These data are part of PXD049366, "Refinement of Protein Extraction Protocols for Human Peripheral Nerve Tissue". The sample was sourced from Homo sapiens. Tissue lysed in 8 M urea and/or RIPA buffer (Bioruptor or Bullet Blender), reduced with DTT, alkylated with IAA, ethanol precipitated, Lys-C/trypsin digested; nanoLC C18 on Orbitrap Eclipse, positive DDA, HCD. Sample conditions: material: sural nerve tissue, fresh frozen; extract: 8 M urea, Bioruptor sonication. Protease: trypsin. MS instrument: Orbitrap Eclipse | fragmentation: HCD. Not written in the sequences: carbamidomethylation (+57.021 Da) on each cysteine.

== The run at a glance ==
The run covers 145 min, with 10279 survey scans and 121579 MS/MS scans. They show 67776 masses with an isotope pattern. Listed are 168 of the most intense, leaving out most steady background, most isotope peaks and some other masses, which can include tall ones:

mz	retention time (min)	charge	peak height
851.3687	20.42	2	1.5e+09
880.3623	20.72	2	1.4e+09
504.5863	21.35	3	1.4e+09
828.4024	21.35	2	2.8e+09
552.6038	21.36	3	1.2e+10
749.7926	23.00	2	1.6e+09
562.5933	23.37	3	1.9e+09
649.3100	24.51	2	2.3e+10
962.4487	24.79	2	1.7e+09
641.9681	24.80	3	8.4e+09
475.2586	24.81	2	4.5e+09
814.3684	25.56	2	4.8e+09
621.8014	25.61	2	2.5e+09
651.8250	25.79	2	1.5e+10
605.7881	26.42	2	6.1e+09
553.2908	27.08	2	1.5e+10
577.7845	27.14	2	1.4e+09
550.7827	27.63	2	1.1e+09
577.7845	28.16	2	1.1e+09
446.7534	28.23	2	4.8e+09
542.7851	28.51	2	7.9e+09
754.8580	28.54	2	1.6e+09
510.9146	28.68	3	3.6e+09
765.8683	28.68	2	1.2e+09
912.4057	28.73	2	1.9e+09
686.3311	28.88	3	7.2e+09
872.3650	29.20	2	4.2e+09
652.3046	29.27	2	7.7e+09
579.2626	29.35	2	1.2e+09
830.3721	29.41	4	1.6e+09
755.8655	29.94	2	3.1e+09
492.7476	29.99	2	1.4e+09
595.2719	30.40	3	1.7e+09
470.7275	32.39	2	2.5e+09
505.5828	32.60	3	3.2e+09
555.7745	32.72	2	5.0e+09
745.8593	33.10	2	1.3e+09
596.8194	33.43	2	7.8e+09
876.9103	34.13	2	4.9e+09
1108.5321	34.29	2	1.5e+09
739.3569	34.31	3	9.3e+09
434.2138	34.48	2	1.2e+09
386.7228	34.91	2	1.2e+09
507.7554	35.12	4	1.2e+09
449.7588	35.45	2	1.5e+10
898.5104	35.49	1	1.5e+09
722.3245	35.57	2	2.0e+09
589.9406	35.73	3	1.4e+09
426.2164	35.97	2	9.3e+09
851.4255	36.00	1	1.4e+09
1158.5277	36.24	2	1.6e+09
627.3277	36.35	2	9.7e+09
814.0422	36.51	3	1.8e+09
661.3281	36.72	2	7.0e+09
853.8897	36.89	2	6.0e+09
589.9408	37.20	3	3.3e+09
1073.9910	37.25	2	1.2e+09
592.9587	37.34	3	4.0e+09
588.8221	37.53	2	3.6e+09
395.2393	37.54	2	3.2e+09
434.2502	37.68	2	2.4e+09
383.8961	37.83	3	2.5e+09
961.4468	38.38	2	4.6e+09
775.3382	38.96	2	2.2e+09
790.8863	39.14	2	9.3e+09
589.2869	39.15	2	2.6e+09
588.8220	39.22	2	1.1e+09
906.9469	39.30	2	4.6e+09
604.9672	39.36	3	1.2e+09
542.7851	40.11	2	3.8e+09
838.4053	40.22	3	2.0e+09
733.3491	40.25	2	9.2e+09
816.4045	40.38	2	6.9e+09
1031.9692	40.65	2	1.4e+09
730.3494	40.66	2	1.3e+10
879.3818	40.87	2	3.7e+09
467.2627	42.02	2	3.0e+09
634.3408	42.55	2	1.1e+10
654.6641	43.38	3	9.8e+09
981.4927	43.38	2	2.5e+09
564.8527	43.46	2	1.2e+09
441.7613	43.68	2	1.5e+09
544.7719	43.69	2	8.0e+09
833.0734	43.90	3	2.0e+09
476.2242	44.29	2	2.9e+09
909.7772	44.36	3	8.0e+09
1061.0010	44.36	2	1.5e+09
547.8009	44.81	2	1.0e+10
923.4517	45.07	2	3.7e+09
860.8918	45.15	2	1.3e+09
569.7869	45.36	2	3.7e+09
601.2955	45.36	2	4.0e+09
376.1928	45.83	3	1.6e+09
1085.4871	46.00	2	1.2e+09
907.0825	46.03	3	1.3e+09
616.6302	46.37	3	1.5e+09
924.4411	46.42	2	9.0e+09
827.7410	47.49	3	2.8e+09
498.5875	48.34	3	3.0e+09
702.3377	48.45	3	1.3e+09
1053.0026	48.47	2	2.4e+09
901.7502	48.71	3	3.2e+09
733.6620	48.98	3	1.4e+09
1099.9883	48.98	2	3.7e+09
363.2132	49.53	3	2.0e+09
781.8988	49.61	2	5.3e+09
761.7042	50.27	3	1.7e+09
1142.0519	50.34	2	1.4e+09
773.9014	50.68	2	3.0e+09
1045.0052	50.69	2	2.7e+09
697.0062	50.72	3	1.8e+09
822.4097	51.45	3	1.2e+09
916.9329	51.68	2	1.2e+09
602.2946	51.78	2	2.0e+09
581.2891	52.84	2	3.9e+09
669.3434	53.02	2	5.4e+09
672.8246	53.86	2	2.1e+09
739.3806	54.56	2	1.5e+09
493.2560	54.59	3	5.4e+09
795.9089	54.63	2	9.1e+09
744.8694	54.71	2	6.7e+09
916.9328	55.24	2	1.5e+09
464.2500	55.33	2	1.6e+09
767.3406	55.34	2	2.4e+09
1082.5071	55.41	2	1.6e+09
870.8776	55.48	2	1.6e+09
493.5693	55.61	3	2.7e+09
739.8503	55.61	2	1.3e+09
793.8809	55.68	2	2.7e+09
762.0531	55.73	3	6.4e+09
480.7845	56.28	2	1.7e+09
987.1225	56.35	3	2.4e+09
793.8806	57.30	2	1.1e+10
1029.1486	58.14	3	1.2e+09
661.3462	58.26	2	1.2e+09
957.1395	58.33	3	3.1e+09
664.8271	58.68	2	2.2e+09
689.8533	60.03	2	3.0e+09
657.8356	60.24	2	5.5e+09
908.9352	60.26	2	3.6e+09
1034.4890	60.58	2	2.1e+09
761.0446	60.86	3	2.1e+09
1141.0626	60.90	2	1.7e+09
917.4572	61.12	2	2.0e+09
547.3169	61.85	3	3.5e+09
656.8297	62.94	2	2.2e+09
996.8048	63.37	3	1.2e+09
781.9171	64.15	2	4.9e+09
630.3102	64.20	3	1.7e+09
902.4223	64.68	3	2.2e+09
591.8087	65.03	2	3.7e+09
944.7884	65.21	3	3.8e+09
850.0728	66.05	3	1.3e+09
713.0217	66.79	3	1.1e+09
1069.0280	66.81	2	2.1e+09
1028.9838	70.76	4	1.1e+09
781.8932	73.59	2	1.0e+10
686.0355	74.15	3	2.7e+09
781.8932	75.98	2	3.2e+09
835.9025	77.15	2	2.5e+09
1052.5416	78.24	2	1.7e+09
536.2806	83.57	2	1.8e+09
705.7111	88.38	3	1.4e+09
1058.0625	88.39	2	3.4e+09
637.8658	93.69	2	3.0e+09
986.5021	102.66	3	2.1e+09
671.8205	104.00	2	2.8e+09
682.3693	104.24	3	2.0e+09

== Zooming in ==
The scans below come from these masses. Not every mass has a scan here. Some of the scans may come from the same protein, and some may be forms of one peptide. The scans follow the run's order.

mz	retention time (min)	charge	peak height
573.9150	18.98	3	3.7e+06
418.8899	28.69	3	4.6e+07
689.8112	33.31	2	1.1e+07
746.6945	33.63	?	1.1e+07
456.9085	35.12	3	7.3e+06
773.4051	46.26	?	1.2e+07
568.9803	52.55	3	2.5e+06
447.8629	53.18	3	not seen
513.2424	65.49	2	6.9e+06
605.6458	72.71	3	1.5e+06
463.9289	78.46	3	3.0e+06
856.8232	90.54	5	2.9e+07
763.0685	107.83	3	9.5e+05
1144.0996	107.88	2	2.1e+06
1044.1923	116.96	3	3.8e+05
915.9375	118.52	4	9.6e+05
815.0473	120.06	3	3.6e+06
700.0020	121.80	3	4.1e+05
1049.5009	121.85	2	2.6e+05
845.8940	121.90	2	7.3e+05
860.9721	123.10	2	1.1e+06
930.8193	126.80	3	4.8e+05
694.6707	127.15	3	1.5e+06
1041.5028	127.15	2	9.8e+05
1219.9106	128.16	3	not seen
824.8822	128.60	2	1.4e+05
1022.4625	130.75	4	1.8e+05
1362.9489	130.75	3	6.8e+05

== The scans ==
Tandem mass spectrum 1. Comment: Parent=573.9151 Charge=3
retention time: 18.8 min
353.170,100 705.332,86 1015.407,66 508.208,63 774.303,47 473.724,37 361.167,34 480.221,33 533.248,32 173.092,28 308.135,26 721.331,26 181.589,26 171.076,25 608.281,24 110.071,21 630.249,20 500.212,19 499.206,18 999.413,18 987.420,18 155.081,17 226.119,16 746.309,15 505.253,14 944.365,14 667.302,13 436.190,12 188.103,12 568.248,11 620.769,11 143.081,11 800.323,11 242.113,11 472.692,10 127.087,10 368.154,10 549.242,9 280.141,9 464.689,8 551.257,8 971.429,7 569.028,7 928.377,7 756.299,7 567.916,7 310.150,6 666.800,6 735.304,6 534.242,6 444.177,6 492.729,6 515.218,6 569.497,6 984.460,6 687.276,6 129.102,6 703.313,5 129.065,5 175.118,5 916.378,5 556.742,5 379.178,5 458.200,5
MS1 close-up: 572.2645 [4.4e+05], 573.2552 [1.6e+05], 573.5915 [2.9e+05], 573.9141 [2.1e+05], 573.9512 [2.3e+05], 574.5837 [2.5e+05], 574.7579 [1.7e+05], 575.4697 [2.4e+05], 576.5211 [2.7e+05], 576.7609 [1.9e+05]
Matches: unassigned

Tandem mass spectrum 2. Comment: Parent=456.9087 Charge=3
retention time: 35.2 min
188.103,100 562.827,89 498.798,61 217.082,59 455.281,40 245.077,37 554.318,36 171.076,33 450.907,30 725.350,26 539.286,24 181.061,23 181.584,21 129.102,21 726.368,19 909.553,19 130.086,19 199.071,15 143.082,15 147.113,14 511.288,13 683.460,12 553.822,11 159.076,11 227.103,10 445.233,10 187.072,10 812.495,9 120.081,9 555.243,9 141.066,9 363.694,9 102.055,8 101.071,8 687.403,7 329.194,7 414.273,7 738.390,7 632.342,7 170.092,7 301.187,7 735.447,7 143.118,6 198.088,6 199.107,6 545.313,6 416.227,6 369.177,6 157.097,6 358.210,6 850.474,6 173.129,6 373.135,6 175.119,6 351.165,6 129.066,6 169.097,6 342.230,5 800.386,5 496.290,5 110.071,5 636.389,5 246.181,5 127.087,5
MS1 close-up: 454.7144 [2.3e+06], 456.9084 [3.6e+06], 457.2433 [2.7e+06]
Matches:
- DEQSPELRPAVK	high
From: Isoform L-MPZ of Myelin protein P0 (MPZ, P25189-2)
Matched peaks: 101.071: imm Q, 102.055: imm E, 129.102: y1-H2O, 130.086: y1-NH3, 147.113: y1, 169.097: internal PA, 199.107: internal PE-CO, 217.082: a2, 227.103: internal PE, 245.077: b2, 246.181: y2, 342.230: y6++, 373.135: b3, 414.273: y4, 450.907: prec-H2O+++, 455.281: y8++, 496.290: internal PELR, 498.798: y9++, 553.822: y10-H2O++, 554.318: y10-NH3++, 562.827: y10++, 683.460: y6, 812.495: y7, 909.553: y8

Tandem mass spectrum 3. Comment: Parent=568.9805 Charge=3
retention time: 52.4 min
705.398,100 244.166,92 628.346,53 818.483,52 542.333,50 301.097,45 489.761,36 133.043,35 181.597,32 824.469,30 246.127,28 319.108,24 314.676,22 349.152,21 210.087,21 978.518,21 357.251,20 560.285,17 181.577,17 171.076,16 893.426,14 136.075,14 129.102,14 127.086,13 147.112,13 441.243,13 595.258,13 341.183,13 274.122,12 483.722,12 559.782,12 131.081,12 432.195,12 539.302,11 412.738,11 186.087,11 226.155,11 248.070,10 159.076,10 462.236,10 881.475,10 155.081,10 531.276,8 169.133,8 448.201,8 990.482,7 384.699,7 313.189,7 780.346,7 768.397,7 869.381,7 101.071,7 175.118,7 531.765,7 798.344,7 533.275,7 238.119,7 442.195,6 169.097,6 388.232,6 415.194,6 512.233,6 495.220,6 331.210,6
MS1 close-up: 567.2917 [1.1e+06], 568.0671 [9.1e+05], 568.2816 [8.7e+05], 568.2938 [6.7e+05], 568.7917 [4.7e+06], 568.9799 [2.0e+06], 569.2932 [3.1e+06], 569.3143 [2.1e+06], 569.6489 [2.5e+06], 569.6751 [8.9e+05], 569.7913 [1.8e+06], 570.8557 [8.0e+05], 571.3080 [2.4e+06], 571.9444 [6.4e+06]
Matches:
- PTKPAASDLPVPAEGVR	medium
From: Caldesmon (CALD1, Q05682), if the peptide is right
Matched peaks: 175.118: y1, 314.676: y6++, 331.210: y3, 384.699: b8++, 412.738: y8++, 441.243: b9++, 442.195: internal PAASD, 489.761: b10++, 539.302: b11++, 628.346: y6, 768.397: b8, 824.469: y8, 881.475: b9, 978.518: b10

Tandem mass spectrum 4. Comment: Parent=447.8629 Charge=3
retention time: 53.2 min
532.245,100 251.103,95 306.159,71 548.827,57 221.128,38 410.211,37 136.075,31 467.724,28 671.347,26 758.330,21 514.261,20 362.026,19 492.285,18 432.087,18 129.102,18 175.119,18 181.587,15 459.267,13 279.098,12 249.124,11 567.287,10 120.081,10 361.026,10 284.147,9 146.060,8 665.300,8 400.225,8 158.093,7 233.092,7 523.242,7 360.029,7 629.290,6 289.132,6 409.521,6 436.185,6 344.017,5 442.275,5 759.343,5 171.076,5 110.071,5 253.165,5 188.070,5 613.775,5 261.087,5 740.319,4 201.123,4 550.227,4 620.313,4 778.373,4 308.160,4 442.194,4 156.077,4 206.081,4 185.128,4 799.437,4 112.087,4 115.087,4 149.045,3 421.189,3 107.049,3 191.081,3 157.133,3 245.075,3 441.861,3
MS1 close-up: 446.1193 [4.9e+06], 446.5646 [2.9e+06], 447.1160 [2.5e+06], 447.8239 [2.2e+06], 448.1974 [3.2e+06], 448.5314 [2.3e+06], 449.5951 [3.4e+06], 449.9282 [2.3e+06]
Matches:
- DYEDLREDMR	high
From: Laminin subunit gamma-1 (LAMC1, P11047)
Matched peaks: 112.087: imm R-NH3, 136.075: imm Y, 158.093: y1-NH3, 175.119: y1, 245.075: internal ED, 251.103: a2, 261.087: b2-H2O, 279.098: b2, 289.132: y2-NH3, 306.159: y2, 409.521: y9+++, 410.211: y6++, 421.189: y3, 441.861: prec-H2O+++, 442.194: prec-H2O+++ M+1, 467.724: y7++, 514.261: internal EDLR, 523.242: y8-H2O++, 532.245: y8++, 550.227: y4, 613.775: y9++

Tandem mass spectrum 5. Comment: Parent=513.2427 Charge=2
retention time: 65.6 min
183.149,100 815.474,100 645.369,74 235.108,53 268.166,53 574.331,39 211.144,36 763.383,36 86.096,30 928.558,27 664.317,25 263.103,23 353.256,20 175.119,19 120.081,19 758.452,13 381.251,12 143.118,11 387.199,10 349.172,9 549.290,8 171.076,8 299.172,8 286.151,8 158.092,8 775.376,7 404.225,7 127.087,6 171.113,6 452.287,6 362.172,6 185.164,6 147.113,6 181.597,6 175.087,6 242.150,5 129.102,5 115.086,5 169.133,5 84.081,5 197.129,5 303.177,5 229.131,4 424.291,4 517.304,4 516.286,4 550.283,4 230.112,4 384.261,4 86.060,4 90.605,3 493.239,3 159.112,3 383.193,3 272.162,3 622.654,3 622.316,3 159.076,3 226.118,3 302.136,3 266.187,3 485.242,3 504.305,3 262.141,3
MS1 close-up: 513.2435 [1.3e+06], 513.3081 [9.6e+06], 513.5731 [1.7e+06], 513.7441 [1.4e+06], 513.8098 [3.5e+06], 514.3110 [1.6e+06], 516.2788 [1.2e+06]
Matches:
- DFVDSLSDK	high
From: Collagen alpha-1(XXVIII) chain (COL28A1, Q2UY09)
Matched peaks: 84.081: imm K-NH3, 86.096: imm L/I, 120.081: imm F, 129.102: y1-H2O, 147.113: y1, 235.108: a2, 262.141: y2, 263.103: b2, 302.136: internal VDS, 349.172: y3, 362.172: b3, 549.290: y5, 664.317: y6, 763.383: y7

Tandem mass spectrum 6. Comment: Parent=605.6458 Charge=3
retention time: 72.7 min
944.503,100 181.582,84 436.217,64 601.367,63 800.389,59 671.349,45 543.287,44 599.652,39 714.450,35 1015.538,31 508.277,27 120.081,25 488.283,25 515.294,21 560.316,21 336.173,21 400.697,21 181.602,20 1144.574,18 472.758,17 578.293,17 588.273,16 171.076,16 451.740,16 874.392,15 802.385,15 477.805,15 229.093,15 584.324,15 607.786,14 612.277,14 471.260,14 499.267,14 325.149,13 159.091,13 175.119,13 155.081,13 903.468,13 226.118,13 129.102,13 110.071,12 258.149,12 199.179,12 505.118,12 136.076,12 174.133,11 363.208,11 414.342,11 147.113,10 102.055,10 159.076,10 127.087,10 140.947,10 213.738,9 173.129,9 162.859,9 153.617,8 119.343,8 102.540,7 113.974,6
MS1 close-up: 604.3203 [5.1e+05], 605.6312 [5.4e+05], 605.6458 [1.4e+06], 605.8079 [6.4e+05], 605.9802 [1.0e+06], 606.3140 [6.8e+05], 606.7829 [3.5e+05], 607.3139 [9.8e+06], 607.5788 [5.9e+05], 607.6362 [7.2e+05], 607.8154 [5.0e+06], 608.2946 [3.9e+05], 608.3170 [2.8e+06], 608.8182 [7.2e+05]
Matches:
- GRDTLQEAN(deam)DILNNLK	high
From: Laminin subunit gamma-1 (LAMC1, P11047)
Matched peaks: 102.055: imm E, 129.102: y1-H2O, 147.113: y1, 229.093: internal NN, 336.173: b6++, 400.697: b7++, 436.217: b8++, 471.260: y4-NH3, 472.758: y8++, 488.283: y4, 499.267: y9-H2O++, 508.277: y9++, 515.294: a5, 543.287: b5, 599.652: prec-H2O+++, 601.367: y5, 607.786: b11++, 671.349: b6, 714.450: y6, 800.389: b7, 944.503: y8, 1015.538: y9, 1144.574: y10

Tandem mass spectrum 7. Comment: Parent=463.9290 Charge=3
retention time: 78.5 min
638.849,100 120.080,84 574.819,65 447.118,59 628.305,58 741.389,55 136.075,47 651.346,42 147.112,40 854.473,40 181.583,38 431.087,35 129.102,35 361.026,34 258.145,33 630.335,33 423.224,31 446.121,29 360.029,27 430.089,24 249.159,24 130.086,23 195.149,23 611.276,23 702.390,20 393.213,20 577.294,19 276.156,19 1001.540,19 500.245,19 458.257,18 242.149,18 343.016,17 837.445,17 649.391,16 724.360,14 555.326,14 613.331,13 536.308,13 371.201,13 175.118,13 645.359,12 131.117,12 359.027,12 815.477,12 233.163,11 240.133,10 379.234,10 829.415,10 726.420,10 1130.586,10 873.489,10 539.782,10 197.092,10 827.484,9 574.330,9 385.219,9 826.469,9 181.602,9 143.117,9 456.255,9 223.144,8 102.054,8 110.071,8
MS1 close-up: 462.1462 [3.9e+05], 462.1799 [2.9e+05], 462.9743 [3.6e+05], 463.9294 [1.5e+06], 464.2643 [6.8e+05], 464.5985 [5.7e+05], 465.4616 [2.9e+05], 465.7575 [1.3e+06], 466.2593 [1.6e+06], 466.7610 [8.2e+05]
Matches:
- IQDRLDILFEK	high
From: Collagen alpha-1(XXVIII) chain (COL28A1, Q2UY09)
Matched peaks: 102.054: imm E, 120.080: imm F, 129.102: y1-H2O, 130.086: y1-NH3, 147.112: y1, 242.149: b2, 258.145: y2-H2O, 276.156: y2, 371.201: b6++, 385.219: internal DRL, 423.224: y3, 458.257: prec-NH3+++, 500.245: internal DRLD, 536.308: y4, 574.819: y9++, 613.331: b10-H2O++, 630.335: y10-NH3++, 638.849: y10++, 649.391: y5, 724.360: b6-NH3, 741.389: b6, 837.445: b7-NH3, 854.473: b7

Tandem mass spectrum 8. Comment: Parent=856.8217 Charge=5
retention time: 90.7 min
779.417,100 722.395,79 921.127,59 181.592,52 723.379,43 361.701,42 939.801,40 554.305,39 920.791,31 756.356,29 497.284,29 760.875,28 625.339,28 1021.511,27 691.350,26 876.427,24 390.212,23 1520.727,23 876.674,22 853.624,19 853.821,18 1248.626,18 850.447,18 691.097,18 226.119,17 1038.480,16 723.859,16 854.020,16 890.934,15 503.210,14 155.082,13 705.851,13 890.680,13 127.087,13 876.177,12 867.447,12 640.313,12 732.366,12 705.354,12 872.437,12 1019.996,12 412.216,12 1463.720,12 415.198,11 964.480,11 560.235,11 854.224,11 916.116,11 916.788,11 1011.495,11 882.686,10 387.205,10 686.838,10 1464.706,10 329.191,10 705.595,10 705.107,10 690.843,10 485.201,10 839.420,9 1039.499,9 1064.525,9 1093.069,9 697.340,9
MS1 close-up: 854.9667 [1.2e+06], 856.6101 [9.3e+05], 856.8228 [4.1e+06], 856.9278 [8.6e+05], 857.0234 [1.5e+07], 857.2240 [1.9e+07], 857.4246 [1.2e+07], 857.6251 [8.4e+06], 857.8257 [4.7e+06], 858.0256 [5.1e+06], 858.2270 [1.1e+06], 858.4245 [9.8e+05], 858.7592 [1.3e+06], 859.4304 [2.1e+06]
Matches: no confident match

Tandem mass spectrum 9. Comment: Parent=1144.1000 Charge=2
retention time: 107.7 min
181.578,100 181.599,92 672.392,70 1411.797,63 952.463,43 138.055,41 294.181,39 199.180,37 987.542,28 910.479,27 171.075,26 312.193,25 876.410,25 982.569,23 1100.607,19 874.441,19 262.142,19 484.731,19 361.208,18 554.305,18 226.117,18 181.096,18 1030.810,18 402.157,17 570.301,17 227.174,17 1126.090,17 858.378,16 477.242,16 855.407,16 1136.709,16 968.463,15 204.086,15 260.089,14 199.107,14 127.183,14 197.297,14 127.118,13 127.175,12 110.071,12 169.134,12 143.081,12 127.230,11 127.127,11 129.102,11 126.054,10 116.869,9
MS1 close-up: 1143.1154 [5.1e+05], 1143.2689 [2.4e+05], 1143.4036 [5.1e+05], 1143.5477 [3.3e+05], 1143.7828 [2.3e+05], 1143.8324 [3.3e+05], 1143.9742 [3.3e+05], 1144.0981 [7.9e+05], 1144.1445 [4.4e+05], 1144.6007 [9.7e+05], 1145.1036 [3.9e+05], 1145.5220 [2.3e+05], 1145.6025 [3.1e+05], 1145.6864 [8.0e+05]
Matches:
- LISGDSSSEPTLLLSDPTLVDK	fairly high
From: Collagen alpha-1(XXVIII) chain (COL28A1, Q2UY09)
Matched peaks: 129.102: y1-H2O, 199.180: a2, 227.174: b2, 260.089: internal SGD, 262.142: y2, 294.181: internal PTL-H2O, 312.193: internal PTL, 361.208: y3, 672.392: y6, 858.378: b9-H2O, 874.441: y8, 876.410: b9, 987.542: y9, 1100.607: y10, 1411.797: y13

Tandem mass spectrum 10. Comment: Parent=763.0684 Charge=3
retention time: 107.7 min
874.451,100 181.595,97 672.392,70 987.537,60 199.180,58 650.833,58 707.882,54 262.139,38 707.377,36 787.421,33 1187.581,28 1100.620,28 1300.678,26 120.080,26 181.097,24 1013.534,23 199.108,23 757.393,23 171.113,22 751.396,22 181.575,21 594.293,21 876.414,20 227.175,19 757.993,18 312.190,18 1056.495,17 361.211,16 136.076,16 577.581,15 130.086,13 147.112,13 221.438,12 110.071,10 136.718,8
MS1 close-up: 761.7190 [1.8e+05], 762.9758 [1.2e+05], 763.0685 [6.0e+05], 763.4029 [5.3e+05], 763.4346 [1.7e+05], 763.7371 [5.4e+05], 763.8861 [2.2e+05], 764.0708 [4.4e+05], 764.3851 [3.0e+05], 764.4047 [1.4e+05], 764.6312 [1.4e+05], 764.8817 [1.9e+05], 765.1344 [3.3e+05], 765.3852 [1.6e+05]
The same neutral mass as scan 9, at another charge and at about the same time. Recurring here: that scan's b2, y2, y3, y6, y8, y9 and y10.
Matches:
- LISGDSSSEPTLLLSDPTLVDK	fairly high
From: Collagen alpha-1(XXVIII) chain (COL28A1, Q2UY09)
Matched peaks: 130.086: y1-NH3, 147.112: y1, 171.113: internal PT-CO, 181.097: internal PT-H2O, 199.108: internal PT, 199.180: a2, 227.175: b2, 262.139: y2, 312.190: internal PTL, 361.211: y3, 672.392: y6, 757.393: prec-NH3+++, 787.421: y7, 874.451: y8, 987.537: y9, 1056.495: b11-H2O, 1100.620: y10, 1187.581: b12

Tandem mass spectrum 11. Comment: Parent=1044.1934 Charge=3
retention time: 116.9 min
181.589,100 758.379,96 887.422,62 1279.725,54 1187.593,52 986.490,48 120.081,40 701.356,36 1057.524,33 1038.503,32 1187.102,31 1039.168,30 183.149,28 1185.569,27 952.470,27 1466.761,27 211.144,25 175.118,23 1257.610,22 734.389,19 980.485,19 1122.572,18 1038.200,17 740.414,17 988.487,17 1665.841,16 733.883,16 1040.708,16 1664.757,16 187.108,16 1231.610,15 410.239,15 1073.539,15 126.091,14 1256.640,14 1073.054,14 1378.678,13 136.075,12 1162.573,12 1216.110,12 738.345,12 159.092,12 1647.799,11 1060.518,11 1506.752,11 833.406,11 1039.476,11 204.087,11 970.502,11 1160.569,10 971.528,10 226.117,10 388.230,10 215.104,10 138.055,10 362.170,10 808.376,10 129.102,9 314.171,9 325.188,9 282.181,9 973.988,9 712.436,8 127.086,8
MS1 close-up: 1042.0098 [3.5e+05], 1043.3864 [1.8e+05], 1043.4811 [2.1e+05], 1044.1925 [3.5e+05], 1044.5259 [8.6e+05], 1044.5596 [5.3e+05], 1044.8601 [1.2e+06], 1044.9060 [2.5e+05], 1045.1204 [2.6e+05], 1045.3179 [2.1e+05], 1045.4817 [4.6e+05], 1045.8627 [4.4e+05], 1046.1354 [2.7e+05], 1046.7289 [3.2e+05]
Matches:
- DVVFNYLHATAFQGTPLAQAVEGPSENVR	high
From: Cytochrome b-c1 complex subunit 1, mitochondrial (UQCRC1, P31930)
Matched peaks: 120.081: imm F, 136.075: imm Y, 175.118: y1, 183.149: internal PL-CO, 187.108: a2, 211.144: internal PL, 215.104: b2, 282.181: internal PLA, 314.171: b3, 388.230: y3, 410.239: internal PLAQ, 701.356: y6, 733.883: y14++, 734.389: y14++ M+1, 738.345: b6, 758.379: y7, 887.422: y8, 986.490: y9, 988.487: b8, 1038.503: prec-NH3+++, 1057.524: y10, 1122.572: b21++, 1160.569: b10, 1187.102: b22++, 1187.593: b22++ M+1, 1231.610: b11, 1378.678: b12, 1466.761: y14, 1506.752: b13

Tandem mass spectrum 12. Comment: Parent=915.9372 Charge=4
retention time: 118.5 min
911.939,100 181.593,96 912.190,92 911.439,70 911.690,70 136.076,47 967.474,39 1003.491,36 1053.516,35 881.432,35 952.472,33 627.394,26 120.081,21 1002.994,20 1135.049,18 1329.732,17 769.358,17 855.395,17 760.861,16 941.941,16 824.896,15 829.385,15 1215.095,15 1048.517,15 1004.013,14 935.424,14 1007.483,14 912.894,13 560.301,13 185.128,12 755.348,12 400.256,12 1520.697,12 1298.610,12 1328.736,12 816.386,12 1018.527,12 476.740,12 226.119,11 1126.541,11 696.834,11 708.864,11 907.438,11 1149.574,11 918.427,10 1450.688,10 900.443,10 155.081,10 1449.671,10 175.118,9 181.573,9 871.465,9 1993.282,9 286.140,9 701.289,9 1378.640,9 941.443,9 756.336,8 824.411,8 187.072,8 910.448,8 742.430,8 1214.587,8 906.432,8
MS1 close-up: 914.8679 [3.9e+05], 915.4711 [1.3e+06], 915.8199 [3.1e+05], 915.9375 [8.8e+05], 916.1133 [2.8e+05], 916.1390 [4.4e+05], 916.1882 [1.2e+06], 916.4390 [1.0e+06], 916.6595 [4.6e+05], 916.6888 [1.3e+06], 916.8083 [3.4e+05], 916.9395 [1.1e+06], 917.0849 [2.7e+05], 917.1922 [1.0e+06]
Matches:
- LAVDNMQYLGEGTYTATALQAANDMFEDARPGVK	high
From: Collagen alpha-1(XXVIII) chain (COL28A1, Q2UY09)
Matched peaks: 120.081: imm F, 136.076: imm Y, 155.081: internal PG, 185.128: b2, 187.072: internal GE, 286.140: internal AVD, 400.256: y4, 627.394: y6, 742.430: y7, 755.348: b7-NH3, 760.861: y14++, 816.386: y15-NH3++, 824.896: y15++, 871.465: y8, 881.432: y16++, 907.438: a8, 911.439: prec-H2O++++, 911.690: prec-NH3++++, 911.939: prec-NH3++++ M+1, 912.190: prec-NH3++++ M+2, 935.424: b8, 967.474: y18++, 1002.994: y19++, 1003.491: y19++ M+1, 1018.527: y9, 1048.517: b9, 1053.516: y20++, 1135.049: y21++, 1149.574: y10, 1298.610: y25-NH3++, 1378.640: y12, 1449.671: y13, 1520.697: y14

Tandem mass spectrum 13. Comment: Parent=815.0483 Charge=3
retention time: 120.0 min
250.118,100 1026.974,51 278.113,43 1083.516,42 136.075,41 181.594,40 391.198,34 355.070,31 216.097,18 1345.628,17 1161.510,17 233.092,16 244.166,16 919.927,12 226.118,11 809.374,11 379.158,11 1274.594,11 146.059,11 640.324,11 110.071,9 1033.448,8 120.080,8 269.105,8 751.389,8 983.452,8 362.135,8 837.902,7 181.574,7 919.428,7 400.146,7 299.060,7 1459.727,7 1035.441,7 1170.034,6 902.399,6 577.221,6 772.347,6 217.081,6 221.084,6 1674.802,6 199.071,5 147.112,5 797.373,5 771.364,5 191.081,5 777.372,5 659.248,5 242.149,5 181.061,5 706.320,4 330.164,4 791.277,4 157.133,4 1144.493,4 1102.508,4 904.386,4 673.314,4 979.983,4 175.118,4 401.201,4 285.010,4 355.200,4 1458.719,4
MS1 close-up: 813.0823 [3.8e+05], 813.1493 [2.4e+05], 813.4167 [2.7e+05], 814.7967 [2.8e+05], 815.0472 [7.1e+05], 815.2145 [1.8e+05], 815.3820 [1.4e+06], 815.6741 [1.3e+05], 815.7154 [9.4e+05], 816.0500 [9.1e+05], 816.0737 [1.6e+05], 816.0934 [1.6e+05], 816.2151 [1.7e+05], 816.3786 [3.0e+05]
Matches:
- NYISQYSEIAIQMMMHMQPK	high
From: Prosaposin (PSAP, P07602)
Matched peaks: 110.071: imm H, 136.075: imm Y, 147.112: y1, 199.071: internal SE-H2O, 216.097: internal SQ, 217.081: internal SE, 226.118: internal QP, 242.149: internal IQ, 244.166: y2, 250.118: a2, 269.105: internal MH, 278.113: b2, 330.164: internal SEI, 355.200: y3-NH3, 391.198: b3, 400.146: internal MMH, 401.201: internal SEIA, 640.324: y5, 673.314: y11++, 771.364: y6, 809.374: prec-NH3+++, 837.902: y14++, 902.399: y7, 919.428: y15++, 919.927: y15++ M+1, 983.452: y16++, 1026.974: y17++, 1033.448: y8, 1083.516: y18++, 1144.493: y9-NH3, 1161.510: y9, 1274.594: y10, 1345.628: y11, 1458.719: y12, 1674.802: y14

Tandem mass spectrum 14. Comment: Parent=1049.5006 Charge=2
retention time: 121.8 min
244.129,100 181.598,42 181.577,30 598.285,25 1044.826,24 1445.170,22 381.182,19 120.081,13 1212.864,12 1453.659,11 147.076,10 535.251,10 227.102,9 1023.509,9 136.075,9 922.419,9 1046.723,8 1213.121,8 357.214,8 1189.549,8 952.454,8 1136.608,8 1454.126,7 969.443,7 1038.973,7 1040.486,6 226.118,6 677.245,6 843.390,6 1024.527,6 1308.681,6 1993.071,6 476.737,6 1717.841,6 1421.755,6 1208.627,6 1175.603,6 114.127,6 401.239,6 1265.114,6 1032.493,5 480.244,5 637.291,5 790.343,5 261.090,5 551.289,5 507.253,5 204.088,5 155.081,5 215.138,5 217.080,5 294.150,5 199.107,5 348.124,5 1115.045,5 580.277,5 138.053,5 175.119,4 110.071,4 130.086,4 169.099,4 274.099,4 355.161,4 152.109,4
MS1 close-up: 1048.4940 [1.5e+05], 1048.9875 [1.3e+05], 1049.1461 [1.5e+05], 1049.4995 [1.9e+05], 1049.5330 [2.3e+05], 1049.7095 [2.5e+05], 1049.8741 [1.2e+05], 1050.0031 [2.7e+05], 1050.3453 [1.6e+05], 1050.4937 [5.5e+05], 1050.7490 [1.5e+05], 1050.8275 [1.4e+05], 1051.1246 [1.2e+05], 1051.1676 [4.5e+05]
Matches:
- SEMEEALTAITEELAVSM(ox)K	high
From: Neurofilament medium polypeptide (NEFM, P07197)
Matched peaks: 130.086: y1-NH3, 217.080: b2, 294.150: y2, 348.124: b3, 381.182: y3, 480.244: y4, 551.289: y5, 677.245: b6, 790.343: b7, 1023.509: y9, 1040.486: prec-H2O++, 1136.608: y10, 1308.681: y12, 1421.755: y13, 1717.841: b16

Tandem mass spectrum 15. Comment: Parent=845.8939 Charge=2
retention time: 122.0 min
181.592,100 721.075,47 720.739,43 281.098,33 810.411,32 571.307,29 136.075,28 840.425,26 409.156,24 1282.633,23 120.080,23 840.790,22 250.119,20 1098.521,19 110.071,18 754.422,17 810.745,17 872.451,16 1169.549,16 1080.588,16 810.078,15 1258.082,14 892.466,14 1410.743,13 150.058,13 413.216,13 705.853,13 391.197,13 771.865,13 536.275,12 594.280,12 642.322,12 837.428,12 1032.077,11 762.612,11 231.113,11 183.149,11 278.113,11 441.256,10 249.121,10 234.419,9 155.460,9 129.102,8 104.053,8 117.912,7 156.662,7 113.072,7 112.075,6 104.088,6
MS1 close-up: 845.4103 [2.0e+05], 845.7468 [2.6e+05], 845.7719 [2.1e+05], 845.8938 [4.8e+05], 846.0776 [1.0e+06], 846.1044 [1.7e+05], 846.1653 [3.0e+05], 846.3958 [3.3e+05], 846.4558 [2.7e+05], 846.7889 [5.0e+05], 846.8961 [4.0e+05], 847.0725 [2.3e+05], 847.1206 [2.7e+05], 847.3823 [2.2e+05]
Relative to scan 13, this peptide measures about 752.35 Da lighter. Shared peaks include scan 13's b2 and b3. Shifted by that mass: scan 13's y8 to 281.098 (y2 here), y9 to 409.156 (y3 here).
Matches:
- NYISQYSEIAIQMM	high
From: Prosaposin (PSAP, P07602)
Matched peaks: 104.053: imm M, 136.075: imm Y, 150.058: y1, 250.119: a2, 278.113: b2, 281.098: y2, 391.197: b3, 409.156: y3, 1098.521: b9, 1169.549: b10, 1282.633: b11

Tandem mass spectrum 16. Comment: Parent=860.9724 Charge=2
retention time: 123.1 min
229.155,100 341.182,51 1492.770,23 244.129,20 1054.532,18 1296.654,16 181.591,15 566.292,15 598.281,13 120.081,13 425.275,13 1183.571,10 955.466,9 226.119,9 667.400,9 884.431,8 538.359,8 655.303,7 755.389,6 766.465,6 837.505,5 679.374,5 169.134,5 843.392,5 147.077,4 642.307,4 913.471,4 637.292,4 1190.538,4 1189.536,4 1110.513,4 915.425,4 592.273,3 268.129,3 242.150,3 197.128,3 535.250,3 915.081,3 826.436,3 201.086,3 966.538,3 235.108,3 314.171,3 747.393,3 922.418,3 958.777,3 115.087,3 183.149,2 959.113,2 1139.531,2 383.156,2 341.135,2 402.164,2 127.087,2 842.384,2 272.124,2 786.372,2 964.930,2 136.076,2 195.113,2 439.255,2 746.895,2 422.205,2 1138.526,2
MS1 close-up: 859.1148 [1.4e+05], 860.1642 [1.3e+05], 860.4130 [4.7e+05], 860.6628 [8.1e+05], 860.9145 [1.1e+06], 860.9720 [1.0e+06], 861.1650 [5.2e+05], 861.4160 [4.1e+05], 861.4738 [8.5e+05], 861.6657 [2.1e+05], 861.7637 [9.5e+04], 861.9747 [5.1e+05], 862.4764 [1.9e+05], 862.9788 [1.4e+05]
Matches:
- LQEAAELEAVELPVPI	high
From: Band 3 anion transport protein (SLC4A1, P02730)
Matched peaks: 169.134: internal PV-CO, 197.128: internal PV, 201.086: internal EA, 229.155: y2, 242.150: b2, 272.124: internal EAA, 314.171: internal AEL, 425.275: y4, 439.255: internal VELP, 538.359: y5, 642.307: b6, 667.400: y6, 755.389: b7, 766.465: y7, 837.505: y8, 884.431: b8, 955.466: b9, 966.538: y9, 1054.532: b10, 1183.571: b11, 1296.654: b12, 1492.770: b14

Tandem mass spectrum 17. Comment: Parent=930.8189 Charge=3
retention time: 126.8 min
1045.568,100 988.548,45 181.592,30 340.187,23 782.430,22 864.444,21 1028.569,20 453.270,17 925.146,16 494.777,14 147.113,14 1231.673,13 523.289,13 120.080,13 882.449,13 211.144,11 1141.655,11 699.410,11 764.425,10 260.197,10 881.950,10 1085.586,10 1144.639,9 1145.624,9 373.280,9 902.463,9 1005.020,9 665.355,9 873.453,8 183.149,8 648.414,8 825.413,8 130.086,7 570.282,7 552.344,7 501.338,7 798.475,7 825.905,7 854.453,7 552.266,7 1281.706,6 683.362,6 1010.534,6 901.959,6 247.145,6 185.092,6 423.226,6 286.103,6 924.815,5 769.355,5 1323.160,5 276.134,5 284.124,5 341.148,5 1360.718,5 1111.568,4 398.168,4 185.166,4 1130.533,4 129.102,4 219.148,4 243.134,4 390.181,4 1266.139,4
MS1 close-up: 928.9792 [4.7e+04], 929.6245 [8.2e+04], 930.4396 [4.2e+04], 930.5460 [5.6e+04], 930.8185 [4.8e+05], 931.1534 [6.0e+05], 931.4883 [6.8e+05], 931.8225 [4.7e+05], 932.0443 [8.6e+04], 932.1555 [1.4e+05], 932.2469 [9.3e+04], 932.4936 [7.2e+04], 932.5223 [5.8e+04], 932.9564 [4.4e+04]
Matches:
- ETPLELVFVIDSSESVGPENFQIIK	high
From: Collagen alpha-1(XXVIII) chain (COL28A1, Q2UY09)
Matched peaks: 120.080: imm F, 129.102: y1-H2O, 130.086: y1-NH3, 147.113: y1, 183.149: internal PL-CO, 211.144: internal PL, 219.148: internal VF-CO, 243.134: internal LE, 247.145: internal VF, 260.197: y2, 276.134: internal FQ, 284.124: internal GPE, 340.187: internal PLE, 341.148: internal PEN, 373.280: y3, 390.181: internal NFQ, 398.168: internal GPEN, 423.226: b4-H2O, 453.270: internal PLEL, 494.777: y8++, 501.338: y4, 523.289: y9++, 552.266: b5-H2O, 552.344: internal PLELV, 570.282: b5, 648.414: y5, 665.355: b6-H2O, 683.362: b6, 699.410: internal PLELVF, 764.425: b7-H2O, 782.430: b7, 825.413: y15++, 881.950: y16++, 882.449: y16++ M+1, 924.815: prec-H2O+++, 925.146: prec-NH3+++, 988.548: y8, 1005.020: y18++, 1028.569: b9, 1045.568: y9, 1141.655: b10, 1144.639: y10, 1231.673: y11, 1360.718: y12

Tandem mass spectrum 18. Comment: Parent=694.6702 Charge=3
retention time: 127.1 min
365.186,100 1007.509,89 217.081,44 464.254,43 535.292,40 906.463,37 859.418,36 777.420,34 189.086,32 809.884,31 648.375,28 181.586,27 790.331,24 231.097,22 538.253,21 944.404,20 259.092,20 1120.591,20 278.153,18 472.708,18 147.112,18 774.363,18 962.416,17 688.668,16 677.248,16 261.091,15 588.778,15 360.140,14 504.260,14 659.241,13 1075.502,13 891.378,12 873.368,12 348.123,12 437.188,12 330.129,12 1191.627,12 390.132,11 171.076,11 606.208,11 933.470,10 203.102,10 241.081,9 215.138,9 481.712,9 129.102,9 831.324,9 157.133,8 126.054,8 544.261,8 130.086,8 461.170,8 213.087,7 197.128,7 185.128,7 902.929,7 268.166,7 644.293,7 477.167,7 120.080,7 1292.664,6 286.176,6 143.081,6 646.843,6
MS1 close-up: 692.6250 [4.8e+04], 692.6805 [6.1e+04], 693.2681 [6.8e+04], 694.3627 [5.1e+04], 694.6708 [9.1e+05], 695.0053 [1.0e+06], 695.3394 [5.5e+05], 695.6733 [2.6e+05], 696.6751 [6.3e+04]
Relative to scan 14, the neutral mass is about 16.00 Da lighter. Shared peaks include scan 14's b2, b3, b6 and b7. Shifted by that mass: scan 14's y2 to 278.153, y3 to 365.186, y4 to 464.254, y5 to 535.292, y9 to 1007.509.
Matches:
- SEMEEALTAITEELAVSMK	high
From: Neurofilament medium polypeptide (NEFM, P07197)
Matched peaks: 129.102: y1-H2O, 130.086: y1-NH3, 147.112: y1, 157.133: internal AL-CO, 185.128: internal AL, 189.086: a2, 197.128: internal LT-H2O, 203.102: internal TE-CO, 213.087: internal TE-H2O, 215.138: internal LT, 217.081: b2, 231.097: internal TE, 241.081: internal EE-H2O, 259.092: internal EE, 261.091: internal EM, 268.166: internal ALT-H2O, 278.153: y2, 286.176: internal ALT, 330.129: internal EEA, 348.123: b3, 360.140: internal TEE, 365.186: y3, 390.132: internal EME, 461.170: internal MEEA, 464.254: y4, 477.167: b4, 504.260: y9++, 535.292: y5, 606.208: b5, 646.843: y12++, 648.375: y6, 659.241: b6-H2O, 677.248: b6, 688.668: prec-H2O+++, 777.420: y7, 790.331: b7, 873.368: b8-H2O, 891.378: b8, 906.463: y8, 933.470: y17++, 944.404: b9-H2O, 962.416: b9, 1007.509: y9, 1075.502: b10, 1120.591: y10, 1191.627: y11, 1292.664: y12

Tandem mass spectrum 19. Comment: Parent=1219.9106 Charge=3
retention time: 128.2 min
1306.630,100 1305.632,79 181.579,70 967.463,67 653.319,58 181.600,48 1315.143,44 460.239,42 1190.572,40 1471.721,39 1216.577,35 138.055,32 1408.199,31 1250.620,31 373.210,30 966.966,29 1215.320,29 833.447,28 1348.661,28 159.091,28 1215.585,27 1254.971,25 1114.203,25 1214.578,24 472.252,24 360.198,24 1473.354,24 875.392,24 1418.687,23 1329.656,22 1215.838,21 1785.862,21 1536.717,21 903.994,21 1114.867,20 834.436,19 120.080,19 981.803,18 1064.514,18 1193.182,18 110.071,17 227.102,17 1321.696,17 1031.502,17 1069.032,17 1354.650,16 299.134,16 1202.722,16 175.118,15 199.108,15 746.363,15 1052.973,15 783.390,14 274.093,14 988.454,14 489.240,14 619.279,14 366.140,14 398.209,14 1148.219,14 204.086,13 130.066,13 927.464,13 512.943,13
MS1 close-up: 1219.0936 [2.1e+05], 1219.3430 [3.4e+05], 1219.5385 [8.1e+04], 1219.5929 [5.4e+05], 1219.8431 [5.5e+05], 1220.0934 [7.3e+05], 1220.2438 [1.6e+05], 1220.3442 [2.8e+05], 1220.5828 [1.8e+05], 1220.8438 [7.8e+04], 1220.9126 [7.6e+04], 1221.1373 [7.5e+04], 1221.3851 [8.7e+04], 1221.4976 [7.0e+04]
Matches:
- GPELGSLELVEDDTVDSDATN(deam)GLIDLLEQEEGQR	fairly high
From: Ankyrin-1 (ANK1, P16157)
Matched peaks: 175.118: y1, 360.198: y3, 489.240: y4, 783.390: b8, 875.392: y7, 988.454: y8, 1216.577: y10, 1329.656: y11, 1354.650: b13, 1536.717: b15-H2O

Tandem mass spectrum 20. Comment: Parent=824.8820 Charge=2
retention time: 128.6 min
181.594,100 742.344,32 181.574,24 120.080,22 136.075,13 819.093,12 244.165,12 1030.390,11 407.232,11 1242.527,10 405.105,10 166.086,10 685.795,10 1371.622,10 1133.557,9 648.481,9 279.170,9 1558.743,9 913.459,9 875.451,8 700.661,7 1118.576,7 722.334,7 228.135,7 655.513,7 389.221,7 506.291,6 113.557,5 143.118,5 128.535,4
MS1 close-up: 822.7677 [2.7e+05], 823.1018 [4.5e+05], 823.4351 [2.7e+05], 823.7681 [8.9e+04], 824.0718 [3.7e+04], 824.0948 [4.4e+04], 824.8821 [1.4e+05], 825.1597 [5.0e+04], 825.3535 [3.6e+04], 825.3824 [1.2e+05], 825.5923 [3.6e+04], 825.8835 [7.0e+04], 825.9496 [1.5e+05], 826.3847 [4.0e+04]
Matches:
- ICEDFDSYLVQIF	fairly high
From: Collagen alpha-1(XXVIII) chain (COL28A1, Q2UY09)
Matched peaks: 120.080: imm F, 136.075: imm Y, 166.086: y1, 279.170: y2, 389.221: y3-H2O, 405.105: internal CED, 407.232: y3, 506.291: y4, 1030.390: b8, 1242.527: b10

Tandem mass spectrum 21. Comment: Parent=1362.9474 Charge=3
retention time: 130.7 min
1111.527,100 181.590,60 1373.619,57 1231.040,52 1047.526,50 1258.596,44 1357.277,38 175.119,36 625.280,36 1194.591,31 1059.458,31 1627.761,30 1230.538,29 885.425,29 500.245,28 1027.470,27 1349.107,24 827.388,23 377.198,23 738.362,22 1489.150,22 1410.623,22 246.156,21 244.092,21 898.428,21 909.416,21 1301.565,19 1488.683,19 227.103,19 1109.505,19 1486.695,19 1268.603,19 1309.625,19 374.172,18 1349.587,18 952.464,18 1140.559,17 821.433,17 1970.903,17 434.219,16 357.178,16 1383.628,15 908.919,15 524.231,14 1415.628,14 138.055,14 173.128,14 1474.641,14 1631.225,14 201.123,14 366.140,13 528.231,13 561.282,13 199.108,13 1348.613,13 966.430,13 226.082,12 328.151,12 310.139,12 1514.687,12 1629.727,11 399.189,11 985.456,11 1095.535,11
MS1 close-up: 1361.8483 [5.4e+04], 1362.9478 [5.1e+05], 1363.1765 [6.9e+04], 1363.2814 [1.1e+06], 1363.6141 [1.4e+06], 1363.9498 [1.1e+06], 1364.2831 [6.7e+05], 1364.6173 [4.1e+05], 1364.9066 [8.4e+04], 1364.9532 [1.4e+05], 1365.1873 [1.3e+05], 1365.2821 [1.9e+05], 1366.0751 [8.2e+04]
Matches:
- SLGQNPTEAELQDMINEVDADGN(deam)GTIDFPEFLTM(ox)MAR	fairly high
- SLGQNPTEAELQDMINEVDADGN(deam)GTIDFPEFLTMM(ox)AR	very low
Positional isomers that this scan does not fully resolve.
From: Calmodulin-1 (CALM1, P0DP23)
Matched peaks for the first candidate: 173.128: a2, 175.119: y1, 199.108: internal PT, 201.123: b2, 227.103: internal PE, 244.092: internal QD, 246.156: y2, 310.139: internal PTE-H2O, 328.151: internal PTE, 357.178: internal LQD, 374.172: internal FPE, 377.198: y3, 399.189: internal PTEA, 434.219: y7-H2O++, 500.245: b5, 524.231: y4, 528.231: internal PTEAE, 561.282: y5-CH4SO, 625.280: y5, 738.362: y6, 821.433: y7-CH4SO, 827.388: b8, 885.425: y7, 898.428: b9, 908.919: y16++, 909.416: y16++ M+1, 966.430: y17++, 1027.470: b10, 1047.526: y9-CH4SO, 1059.458: y19++, 1111.527: y9, 1140.559: b11, 1194.591: y10-CH4SO, 1230.538: y22++, 1231.040: y22++ M+1, 1258.596: y10, 1268.603: b12, 1309.625: y11-CH4SO, 1357.277: prec-NH3+++, 1373.619: y11, 1383.628: b13, 1486.695: y12, 1514.687: b14, 1627.761: b15

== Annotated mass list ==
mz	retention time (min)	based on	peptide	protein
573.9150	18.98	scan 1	not assigned	-
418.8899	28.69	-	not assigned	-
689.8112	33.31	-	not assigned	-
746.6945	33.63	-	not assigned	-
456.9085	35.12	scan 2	DEQSPELRPAVK	MPZ
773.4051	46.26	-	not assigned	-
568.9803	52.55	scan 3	PTKPAASDLPVPAEGVR (uncertain)	CALD1, if the peptide is right
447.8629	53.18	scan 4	DYEDLREDMR	LAMC1
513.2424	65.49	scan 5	DFVDSLSDK	COL28A1
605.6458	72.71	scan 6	GRDTLQEAN(deam)DILNNLK	LAMC1
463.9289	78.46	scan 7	IQDRLDILFEK	COL28A1
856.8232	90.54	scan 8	not assigned	-
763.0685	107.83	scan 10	LISGDSSSEPTLLLSDPTLVDK	COL28A1
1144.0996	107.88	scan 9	LISGDSSSEPTLLLSDPTLVDK	COL28A1
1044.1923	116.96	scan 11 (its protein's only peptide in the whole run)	DVVFNYLHATAFQGTPLAQAVEGPSENVR	UQCRC1 (rests on one peptide)
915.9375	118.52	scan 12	LAVDNMQYLGEGTYTATALQAANDMFEDARPGVK	COL28A1
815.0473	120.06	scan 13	NYISQYSEIAIQMMMHMQPK	PSAP
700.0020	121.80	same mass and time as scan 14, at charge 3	SEMEEALTAITEELAVSM(ox)K	NEFM
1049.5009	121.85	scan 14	SEMEEALTAITEELAVSM(ox)K	NEFM
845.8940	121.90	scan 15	NYISQYSEIAIQMM	PSAP
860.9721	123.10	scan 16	LQEAAELEAVELPVPI	SLC4A1
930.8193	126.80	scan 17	ETPLELVFVIDSSESVGPENFQIIK	COL28A1
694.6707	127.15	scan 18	SEMEEALTAITEELAVSMK	NEFM
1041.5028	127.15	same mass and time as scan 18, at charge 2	SEMEEALTAITEELAVSMK	NEFM
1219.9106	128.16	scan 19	GPELGSLELVEDDTVDSDATN(deam)GLIDLLEQEEGQR	ANK1
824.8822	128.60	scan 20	ICEDFDSYLVQIF	COL28A1
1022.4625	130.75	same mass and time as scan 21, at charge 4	SLGQNPTEAELQDMINEVDADGN(deam)GTIDFPEFLTM(ox)MAR (site uncertain)	CALM1
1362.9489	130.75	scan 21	SLGQNPTEAELQDMINEVDADGN(deam)GTIDFPEFLTM(ox)MAR (site uncertain)	CALM1

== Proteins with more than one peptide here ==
- Scans 4 and 6: 2 peptides of Laminin subunit gamma-1 (LAMC1, P11047). These scans cover residues 1306-1315 and 1356-1371 of its 1609 residues.
- Scans 5, 7, 9, 10, 12, 17 and 20: 6 peptides of Collagen alpha-1(XXVIII) chain (COL28A1, Q2UY09). These scans cover residues 69-77, 201-233, 794-818, 863-896 and 980-992 of its 1125 residues.
- Scans 13 and 15: 2 peptides of Prosaposin (PSAP, P07602). These scans cover residues 243-262 of its 524 residues.